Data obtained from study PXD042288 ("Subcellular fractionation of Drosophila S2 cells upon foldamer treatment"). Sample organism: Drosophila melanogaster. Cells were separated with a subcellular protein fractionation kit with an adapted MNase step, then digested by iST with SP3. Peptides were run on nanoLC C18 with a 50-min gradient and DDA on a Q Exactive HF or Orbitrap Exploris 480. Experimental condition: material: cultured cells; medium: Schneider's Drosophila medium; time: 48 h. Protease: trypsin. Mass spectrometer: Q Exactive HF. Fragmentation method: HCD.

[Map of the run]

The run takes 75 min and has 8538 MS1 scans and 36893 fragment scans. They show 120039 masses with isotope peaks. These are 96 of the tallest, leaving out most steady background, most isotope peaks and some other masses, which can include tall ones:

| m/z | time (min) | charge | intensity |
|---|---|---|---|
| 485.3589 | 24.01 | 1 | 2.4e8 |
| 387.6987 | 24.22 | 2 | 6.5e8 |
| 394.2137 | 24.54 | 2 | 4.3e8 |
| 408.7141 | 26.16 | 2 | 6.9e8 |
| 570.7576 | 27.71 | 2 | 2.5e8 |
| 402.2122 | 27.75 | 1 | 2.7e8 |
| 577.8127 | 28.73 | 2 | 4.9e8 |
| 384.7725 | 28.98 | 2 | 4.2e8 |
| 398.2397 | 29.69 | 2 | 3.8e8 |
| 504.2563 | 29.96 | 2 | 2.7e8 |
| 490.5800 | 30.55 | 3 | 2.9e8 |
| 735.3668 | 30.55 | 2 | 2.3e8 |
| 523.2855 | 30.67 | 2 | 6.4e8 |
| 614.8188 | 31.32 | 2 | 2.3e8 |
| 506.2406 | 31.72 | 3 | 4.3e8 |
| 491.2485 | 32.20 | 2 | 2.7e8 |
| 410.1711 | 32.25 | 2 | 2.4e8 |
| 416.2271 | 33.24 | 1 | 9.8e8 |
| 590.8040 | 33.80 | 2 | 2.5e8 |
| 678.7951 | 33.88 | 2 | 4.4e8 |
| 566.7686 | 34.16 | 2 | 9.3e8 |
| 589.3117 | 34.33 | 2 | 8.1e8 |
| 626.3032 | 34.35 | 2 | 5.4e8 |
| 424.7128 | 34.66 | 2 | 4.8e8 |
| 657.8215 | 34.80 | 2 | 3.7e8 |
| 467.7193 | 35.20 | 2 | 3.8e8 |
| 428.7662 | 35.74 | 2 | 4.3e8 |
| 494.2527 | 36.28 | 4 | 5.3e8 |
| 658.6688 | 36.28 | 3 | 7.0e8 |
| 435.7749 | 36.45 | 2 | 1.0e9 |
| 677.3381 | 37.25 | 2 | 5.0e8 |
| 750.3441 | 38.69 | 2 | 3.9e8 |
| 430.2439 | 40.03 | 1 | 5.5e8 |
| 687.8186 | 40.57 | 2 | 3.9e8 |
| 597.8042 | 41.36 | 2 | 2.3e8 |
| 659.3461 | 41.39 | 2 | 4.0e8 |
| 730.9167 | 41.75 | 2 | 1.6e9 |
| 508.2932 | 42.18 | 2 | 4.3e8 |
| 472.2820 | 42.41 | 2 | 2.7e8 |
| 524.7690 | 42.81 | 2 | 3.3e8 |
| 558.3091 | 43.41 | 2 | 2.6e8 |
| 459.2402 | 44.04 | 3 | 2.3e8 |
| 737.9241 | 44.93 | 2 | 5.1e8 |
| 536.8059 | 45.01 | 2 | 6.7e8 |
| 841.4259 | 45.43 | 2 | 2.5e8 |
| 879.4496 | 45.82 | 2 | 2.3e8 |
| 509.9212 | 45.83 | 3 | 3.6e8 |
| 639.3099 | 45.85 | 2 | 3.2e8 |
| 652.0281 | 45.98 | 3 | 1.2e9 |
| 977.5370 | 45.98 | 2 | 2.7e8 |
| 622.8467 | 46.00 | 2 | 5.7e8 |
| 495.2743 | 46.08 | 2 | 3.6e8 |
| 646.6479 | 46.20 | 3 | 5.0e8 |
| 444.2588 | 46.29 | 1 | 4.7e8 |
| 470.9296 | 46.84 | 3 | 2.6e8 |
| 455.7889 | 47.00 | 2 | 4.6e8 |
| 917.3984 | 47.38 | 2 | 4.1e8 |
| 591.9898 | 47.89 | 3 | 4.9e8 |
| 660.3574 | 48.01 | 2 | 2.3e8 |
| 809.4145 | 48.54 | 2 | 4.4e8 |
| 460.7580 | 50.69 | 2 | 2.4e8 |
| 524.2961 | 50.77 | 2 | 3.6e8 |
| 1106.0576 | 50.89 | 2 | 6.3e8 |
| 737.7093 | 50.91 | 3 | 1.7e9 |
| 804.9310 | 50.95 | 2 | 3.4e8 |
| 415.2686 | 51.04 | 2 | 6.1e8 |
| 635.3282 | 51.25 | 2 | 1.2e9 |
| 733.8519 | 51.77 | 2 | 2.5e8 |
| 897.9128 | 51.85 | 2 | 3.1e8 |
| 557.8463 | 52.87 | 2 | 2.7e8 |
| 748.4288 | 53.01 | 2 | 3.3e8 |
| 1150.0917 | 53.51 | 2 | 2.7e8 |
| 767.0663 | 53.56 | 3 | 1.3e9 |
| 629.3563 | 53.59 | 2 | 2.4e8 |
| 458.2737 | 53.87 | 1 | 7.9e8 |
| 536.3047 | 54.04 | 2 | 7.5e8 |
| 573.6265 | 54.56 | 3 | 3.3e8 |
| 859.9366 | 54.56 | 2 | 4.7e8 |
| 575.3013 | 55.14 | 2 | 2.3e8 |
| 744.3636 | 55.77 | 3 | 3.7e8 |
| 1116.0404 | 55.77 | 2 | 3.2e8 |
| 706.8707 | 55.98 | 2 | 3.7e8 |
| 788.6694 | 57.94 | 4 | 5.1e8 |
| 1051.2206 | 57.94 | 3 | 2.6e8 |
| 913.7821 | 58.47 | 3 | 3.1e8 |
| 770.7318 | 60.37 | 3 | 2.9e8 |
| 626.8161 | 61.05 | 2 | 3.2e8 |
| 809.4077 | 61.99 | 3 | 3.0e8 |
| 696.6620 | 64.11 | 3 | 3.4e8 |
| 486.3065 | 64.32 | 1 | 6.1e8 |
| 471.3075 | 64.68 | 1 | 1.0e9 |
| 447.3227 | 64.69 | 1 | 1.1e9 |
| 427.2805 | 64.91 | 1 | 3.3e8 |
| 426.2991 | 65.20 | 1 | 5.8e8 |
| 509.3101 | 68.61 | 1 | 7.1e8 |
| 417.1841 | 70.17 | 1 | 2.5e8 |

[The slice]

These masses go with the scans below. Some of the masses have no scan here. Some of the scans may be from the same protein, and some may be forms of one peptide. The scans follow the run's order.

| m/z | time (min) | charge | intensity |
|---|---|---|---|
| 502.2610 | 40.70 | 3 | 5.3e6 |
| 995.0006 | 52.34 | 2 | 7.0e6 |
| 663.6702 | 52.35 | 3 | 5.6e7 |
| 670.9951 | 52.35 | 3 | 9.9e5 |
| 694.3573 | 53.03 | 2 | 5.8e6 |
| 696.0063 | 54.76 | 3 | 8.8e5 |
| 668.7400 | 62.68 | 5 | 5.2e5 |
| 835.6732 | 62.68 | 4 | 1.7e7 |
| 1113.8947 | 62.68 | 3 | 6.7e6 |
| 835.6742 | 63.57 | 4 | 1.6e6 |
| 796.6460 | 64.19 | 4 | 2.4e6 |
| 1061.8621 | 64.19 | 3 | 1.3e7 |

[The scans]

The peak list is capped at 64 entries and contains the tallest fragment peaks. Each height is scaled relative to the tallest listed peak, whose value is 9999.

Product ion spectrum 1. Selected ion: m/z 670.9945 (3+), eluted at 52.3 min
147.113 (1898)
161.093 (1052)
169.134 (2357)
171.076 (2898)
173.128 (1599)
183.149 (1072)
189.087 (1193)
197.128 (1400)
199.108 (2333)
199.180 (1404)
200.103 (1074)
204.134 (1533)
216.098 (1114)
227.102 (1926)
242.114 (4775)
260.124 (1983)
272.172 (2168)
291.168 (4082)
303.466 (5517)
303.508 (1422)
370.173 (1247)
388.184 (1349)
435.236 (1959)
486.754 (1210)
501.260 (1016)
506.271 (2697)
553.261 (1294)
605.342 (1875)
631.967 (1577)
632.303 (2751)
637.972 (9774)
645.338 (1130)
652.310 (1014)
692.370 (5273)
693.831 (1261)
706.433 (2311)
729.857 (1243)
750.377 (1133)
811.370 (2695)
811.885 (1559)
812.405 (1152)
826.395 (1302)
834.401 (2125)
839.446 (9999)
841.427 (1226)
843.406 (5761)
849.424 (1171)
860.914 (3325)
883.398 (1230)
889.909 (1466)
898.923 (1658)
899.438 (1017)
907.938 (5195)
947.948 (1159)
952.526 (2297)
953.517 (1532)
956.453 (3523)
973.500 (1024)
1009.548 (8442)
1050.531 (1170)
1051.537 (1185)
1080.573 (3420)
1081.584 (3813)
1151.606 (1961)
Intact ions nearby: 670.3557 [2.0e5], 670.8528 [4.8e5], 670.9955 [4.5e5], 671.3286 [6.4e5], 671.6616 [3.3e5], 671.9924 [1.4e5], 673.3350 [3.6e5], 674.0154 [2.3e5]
Peaks accounted for:
  147.11 y1
  204.13 y2
  291.17 y3
  553.26 y5
  693.83 y12++
  750.38 y13++
  843.41 y15++
  907.94 y16++
  956.45 y17++
  637.97 y17+++
  197.13 b2
  811.37 b8
  729.86 b13++
  860.91 b15++
  388.18 y4-H2O
  834.40 y15-H2O++
  898.92 y16-H2O++
  947.95 y17-NH3++
  169.13 a2
Best candidate: VPEGELGEQLRLDFDSGK plus a sodium ion in place of a proton (+21.982 Da), site not determined (0.90)

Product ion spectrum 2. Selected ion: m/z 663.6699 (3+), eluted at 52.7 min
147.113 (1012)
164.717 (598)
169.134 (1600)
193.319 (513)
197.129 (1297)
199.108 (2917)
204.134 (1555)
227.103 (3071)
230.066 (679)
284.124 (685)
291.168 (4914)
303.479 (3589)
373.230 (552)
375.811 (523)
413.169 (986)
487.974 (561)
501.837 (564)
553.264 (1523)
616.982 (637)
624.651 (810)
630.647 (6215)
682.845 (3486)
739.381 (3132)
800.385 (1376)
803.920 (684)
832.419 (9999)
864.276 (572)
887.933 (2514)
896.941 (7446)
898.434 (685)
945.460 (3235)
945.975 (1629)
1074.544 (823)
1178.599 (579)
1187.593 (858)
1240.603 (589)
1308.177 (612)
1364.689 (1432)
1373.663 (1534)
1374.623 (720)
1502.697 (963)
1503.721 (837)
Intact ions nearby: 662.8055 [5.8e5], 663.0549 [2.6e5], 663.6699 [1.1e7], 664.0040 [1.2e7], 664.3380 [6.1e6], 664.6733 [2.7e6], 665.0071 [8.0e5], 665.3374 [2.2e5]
Compared with scan 1, the neutral mass is about 21.97 Da lighter. Recurring here: that scan's b2, y1, y2, y3 and y5. Moved by the same mass, divided by the ion's charge: that scan's y12++ to 682.85, y13++ to 739.38, y15++ to 832.42, y16++ to 896.94, y17++ to 945.46.
Peaks accounted for:
  147.11 y1
  204.13 y2
  291.17 y3
  553.26 y5
  1364.69 y12
  682.85 y12++
  739.38 y13++
  832.42 y15++
  896.94 y16++
  945.46 y17++
  630.65 y17+++
  197.13 b2
  887.93 y16-H2O++
  169.13 a2
  199.11 PE-CO internal
  227.10 PE internal
  284.12 PEG internal
  413.17 PEGE internal
Best candidate: VPEGELGEQLRLDFDSGK (0.99)

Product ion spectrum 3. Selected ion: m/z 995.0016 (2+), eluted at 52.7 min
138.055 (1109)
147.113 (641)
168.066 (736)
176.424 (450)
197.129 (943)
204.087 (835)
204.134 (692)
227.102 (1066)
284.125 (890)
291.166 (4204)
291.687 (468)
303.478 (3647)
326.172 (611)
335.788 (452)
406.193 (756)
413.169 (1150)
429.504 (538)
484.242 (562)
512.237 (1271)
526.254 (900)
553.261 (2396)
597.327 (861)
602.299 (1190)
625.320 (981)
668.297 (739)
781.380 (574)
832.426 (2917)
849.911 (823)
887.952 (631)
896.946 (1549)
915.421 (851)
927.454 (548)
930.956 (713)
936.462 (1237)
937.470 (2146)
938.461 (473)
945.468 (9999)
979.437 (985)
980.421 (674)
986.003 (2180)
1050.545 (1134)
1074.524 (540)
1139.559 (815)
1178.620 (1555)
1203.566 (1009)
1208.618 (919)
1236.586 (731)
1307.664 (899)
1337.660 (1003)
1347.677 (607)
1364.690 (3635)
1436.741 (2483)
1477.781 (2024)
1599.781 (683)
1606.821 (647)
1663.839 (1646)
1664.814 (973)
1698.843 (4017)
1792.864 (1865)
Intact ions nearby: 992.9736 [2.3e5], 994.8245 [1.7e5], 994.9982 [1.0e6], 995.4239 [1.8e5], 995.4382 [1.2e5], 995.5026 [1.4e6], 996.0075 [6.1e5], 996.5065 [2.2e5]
The same neutral mass as scan 2, at another charge and at about the same time. Recurring here: scan 2's y1, y2, y3, y5, y12, y15++, y16++ and y17++.
Peaks accounted for:
  147.11 y1
  204.13 y2
  291.17 y3
  406.19 y4
  553.26 y5
  668.30 y6
  781.38 y7
  937.47 y8
  1050.55 y9
  1178.62 y10
  1307.66 y11
  1364.69 y12
  1477.78 y13
  1606.82 y14
  1663.84 y15
  832.43 y15++
  1792.86 y16
  896.95 y16++
  945.47 y17++
  197.13 b2
  326.17 b3
  512.24 b5
  625.32 b6
  1208.62 b11
  1436.74 b13
  1698.84 b15
  849.91 b15++
  1347.68 y12-NH3
  936.46 y17-H2O++
  484.24 a5
  597.33 a6
  986.00 prec-H2O++
  227.10 PE internal
  284.13 PEG internal
  413.17 PEGE internal
  526.25 PEGEL internal
Best candidate: VPEGELGEQLRLDFDSGK (0.99)

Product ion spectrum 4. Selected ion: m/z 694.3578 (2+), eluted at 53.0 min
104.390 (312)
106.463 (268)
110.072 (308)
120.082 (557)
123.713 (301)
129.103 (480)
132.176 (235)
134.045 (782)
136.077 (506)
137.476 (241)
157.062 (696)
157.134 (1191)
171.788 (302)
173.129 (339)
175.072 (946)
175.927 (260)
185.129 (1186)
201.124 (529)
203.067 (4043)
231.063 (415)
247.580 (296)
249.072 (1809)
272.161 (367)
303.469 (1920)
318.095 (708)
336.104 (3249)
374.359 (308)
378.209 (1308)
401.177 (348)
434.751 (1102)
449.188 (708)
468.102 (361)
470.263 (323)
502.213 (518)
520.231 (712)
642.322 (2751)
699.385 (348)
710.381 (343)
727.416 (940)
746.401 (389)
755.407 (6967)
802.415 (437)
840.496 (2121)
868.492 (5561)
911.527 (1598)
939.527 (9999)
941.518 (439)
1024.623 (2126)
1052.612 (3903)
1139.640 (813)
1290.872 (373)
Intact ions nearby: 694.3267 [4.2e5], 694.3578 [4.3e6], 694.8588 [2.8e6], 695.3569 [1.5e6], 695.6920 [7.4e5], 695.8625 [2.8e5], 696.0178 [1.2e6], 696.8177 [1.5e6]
Peaks accounted for:
  134.05 y1
  249.07 y2
  336.10 y3
  449.19 y4
  520.23 y5
  746.40 y7
  401.18 b3
  642.32 b5
  755.41 b6
  378.21 b6++
  868.49 b7
  434.75 b7++
  939.53 b8
  470.26 b8++
  1052.61 b9
  1139.64 b10
  231.06 y2-H2O
  318.10 y3-H2O
  502.21 y5-H2O
  727.42 a6
  840.50 a7
  911.53 a8
  1024.62 a9
  157.13 IA-CO internal
  173.13 IS-CO internal
  175.07 SD-CO internal
  185.13 IA internal
  201.12 IS internal
  203.07 SD internal
  272.16 AIS internal
Best candidate: REDLQLIAISDD (0.99)

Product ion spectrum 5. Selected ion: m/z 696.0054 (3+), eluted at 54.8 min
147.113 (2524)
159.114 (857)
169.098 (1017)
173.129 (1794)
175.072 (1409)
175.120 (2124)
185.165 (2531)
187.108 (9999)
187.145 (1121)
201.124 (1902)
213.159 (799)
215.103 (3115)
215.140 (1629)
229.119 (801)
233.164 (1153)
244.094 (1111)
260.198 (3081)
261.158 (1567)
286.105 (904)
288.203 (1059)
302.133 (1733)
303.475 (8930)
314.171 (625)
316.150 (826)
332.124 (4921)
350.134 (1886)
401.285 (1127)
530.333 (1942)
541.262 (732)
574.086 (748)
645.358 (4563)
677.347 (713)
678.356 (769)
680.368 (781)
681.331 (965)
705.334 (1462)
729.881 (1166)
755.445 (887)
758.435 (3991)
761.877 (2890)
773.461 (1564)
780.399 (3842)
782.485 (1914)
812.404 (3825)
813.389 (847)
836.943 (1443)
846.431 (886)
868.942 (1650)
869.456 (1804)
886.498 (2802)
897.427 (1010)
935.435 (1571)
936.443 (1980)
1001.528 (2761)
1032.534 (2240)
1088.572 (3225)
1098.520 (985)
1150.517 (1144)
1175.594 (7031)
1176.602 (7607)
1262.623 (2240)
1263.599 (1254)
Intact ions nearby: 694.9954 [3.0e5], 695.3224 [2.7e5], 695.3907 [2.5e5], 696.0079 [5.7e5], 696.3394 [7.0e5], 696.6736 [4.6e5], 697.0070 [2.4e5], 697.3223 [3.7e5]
Peaks accounted for:
  147.11 y1
  260.20 y2
  773.46 y6
  1032.53 y9
  1262.62 y11
  705.33 y12++
  761.88 y13++
  812.40 y14++
  868.94 y15++
  350.13 b3
  677.35 b6
  755.45 y6-H2O
  729.88 y13-CH4SO++
  780.40 y14-CH4SO++
  836.94 y15-CH4SO++
  332.12 b3-H2O
  175.07 a2
Best candidate: DSFLTLM[Oxidation]TESGDLREDLK (0.99)

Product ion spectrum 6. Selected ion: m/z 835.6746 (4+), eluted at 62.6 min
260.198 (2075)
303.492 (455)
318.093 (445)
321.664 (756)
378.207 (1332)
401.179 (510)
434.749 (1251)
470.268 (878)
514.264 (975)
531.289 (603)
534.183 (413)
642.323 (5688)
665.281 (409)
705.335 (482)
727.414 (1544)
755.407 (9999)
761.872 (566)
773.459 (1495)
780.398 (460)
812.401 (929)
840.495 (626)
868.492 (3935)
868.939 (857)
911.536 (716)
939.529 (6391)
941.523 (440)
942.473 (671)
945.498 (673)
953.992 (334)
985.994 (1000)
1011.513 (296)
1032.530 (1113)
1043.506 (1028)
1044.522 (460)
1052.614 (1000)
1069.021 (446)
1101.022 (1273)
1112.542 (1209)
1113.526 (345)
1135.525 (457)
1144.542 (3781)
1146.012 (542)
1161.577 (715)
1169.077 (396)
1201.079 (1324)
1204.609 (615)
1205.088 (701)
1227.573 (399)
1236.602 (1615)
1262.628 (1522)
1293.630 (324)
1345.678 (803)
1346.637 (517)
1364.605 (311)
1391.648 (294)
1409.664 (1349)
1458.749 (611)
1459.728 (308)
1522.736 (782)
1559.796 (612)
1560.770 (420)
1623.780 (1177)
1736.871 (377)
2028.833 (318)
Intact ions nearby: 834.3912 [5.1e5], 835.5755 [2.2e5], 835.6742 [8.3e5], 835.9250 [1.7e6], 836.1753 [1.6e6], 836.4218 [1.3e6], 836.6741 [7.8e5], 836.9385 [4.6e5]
Relative to scan 5, the neutral mass is about 1253.67 Da heavier. Shared peaks include that scan's y2, y6, y9, y11, y12++, y13++, y14++ and y15++.
Peaks accounted for:
  260.20 y2
  773.46 y6
  945.50 y8
  1032.53 y9
  1161.58 y10
  1262.63 y11
  1409.66 y12
  705.34 y12++
  1522.74 y13
  761.87 y13++
  1623.78 y14
  812.40 y14++
  1736.87 y15
  868.94 y15++
  942.47 y16++
  985.99 y17++
  1043.51 y18++
  1101.02 y19++
  1144.54 y20++
  1201.08 y21++
  1236.60 y22++
  401.18 b3
  514.26 b4
  642.32 b5
  321.66 b5++
  755.41 b6
  378.21 b6++
  868.49 b7
  434.75 b7++
  939.53 b8
  470.27 b8++
  1052.61 b9
  1391.65 y12-H2O
  1458.75 y13-CH4SO
  1559.80 y14-CH4SO
  780.40 y14-CH4SO++
  953.99 y17-CH4SO++
  1011.51 y18-CH4SO++
  1069.02 y19-CH4SO++
  1112.54 y20-CH4SO++
  1135.53 y20-H2O++
  1169.08 y21-CH4SO++
  727.41 a6
  840.50 a7
  911.54 a8
  318.09 SDD internal
Best candidate: REDLQLIAISDDSFLTLM[Oxidation]TESGDLREDLK (0.99)

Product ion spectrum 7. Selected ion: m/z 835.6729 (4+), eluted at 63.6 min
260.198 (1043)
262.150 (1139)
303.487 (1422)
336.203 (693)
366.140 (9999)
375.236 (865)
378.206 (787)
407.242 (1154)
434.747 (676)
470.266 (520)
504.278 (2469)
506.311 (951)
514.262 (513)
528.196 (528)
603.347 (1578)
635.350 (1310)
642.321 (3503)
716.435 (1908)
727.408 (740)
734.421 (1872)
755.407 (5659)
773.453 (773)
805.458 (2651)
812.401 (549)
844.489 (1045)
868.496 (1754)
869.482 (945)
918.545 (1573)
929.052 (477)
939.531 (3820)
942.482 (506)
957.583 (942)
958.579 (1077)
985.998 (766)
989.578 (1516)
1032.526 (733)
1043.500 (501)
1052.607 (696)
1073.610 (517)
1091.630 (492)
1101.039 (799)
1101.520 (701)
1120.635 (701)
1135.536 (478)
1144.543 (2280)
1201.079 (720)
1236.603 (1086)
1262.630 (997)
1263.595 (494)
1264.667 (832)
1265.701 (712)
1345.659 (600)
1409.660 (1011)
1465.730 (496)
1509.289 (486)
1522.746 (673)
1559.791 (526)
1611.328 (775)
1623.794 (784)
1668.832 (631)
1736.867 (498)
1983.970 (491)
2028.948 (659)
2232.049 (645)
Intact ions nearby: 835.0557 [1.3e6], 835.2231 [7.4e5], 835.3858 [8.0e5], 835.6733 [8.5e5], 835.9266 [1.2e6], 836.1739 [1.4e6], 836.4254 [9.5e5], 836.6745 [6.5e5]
Same precursor as scan 6. Recurring here: scan 6's y15, y16++, y17++, y18++, y19++, y20++, y21++ and y22++.
Peaks accounted for:
  260.20 y2
  773.45 y6
  1032.53 y9
  1262.63 y11
  1409.66 y12
  1522.75 y13
  1623.79 y14
  812.40 y14++
  1736.87 y15
  942.48 y16++
  986.00 y17++
  1043.50 y18++
  1101.04 y19++
  1144.54 y20++
  1201.08 y21++
  1236.60 y22++
  514.26 b4
  642.32 b5
  755.41 b6
  378.21 b6++
  868.50 b7
  434.75 b7++
  939.53 b8
  470.27 b8++
  1052.61 b9
  1345.66 y12-CH4SO
  1559.79 y14-CH4SO
  1135.54 y20-H2O++
  727.41 a6
Best candidate: REDLQLIAISDDSFLTLM[Oxidation]TESGDLREDLK (0.99)

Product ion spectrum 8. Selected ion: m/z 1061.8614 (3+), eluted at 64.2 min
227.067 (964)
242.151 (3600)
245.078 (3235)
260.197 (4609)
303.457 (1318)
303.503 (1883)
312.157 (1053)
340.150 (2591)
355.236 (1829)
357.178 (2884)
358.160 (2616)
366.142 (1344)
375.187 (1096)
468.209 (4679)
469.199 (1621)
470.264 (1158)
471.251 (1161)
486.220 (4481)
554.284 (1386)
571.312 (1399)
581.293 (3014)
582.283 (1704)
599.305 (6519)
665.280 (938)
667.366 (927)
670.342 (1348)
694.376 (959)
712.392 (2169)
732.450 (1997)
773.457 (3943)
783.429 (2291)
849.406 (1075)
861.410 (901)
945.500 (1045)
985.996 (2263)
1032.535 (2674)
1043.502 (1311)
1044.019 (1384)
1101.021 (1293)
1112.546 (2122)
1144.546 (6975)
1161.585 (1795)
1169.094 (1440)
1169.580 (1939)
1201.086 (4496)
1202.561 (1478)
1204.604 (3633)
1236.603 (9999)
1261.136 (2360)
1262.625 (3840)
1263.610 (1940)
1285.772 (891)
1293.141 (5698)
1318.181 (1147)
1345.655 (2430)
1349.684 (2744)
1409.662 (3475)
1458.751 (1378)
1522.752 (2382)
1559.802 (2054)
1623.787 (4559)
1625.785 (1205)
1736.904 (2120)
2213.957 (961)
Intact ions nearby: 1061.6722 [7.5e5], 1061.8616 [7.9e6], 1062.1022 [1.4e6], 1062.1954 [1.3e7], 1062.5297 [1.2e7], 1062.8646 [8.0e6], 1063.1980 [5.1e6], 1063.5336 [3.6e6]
Against scan 7, the neutral mass is about 156.10 Da lighter. Shared peaks include that scan's y14, y15, y17++, y18++, y19++, y20++, y21++ and y22++. Moved by the same mass: that scan's b4 to 358.16 (b3 here), b5 to 486.22 (b4 here), b6 to 599.31 (b5 here), b7 to 712.39 (b6 here), b8 to 783.43 (b7 here).
Peaks accounted for:
  260.20 y2
  773.46 y6
  945.50 y8
  1032.54 y9
  1161.59 y10
  581.29 y10++
  1262.63 y11
  1409.66 y12
  1522.75 y13
  1623.79 y14
  1736.90 y15
  986.00 y17++
  1043.50 y18++
  1101.02 y19++
  1144.55 y20++
  1201.09 y21++
  1236.60 y22++
  1293.14 y23++
  1349.68 y24++
  245.08 b2
  358.16 b3
  486.22 b4
  599.31 b5
  712.39 b6
  783.43 b7
  1458.75 y13-CH4SO
  1559.80 y14-CH4SO
  1112.55 y20-CH4SO++
  1204.60 y22-CH4SO++
  1261.14 y23-CH4SO++
  227.07 b2-H2O
  340.15 b3-H2O
  468.21 b4-H2O
  469.20 b4-NH3
  582.28 b5-NH3
  694.38 b6-H2O
  571.31 a5
  242.15 LQ internal
  355.24 LQL internal
  357.18 DLQ internal
  470.26 DLQL internal
Best candidate: EDLQLIAISDDSFLTLM[Oxidation]TESGDLREDLK (0.99)

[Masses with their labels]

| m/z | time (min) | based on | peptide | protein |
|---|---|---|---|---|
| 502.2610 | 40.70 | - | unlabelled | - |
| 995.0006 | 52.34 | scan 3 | VPEGELGEQLRLDFDSGK | eEF5 |
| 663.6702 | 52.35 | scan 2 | VPEGELGEQLRLDFDSGK | eEF5 |
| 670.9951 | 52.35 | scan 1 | VPEGELGEQLRLDFDSGK with a sodium ion in place of a proton (+21.982 Da); the site is not settled | eEF5 |
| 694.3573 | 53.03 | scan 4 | REDLQLIAISDD | eEF5 |
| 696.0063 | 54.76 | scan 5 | DSFLTLM[Oxidation]TESGDLREDLK | eEF5 |
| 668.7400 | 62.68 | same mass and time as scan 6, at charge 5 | REDLQLIAISDDSFLTLM[Oxidation]TESGDLREDLK | eEF5 |
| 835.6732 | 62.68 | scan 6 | REDLQLIAISDDSFLTLM[Oxidation]TESGDLREDLK | eEF5 |
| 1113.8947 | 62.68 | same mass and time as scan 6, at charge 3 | REDLQLIAISDDSFLTLM[Oxidation]TESGDLREDLK | eEF5 |
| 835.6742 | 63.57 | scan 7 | REDLQLIAISDDSFLTLM[Oxidation]TESGDLREDLK | eEF5 |
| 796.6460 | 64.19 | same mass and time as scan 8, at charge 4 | EDLQLIAISDDSFLTLM[Oxidation]TESGDLREDLK | eEF5 |
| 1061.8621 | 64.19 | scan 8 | EDLQLIAISDDSFLTLM[Oxidation]TESGDLREDLK | eEF5 |

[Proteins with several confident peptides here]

- Scans 1, 2, 3, 4, 5, 6, 7 and 8: 5 peptides of Eukaryotic translation initiation factor 5A (eEF5, Q9GU68). These scans cover residues 87-133 of its 159 residues.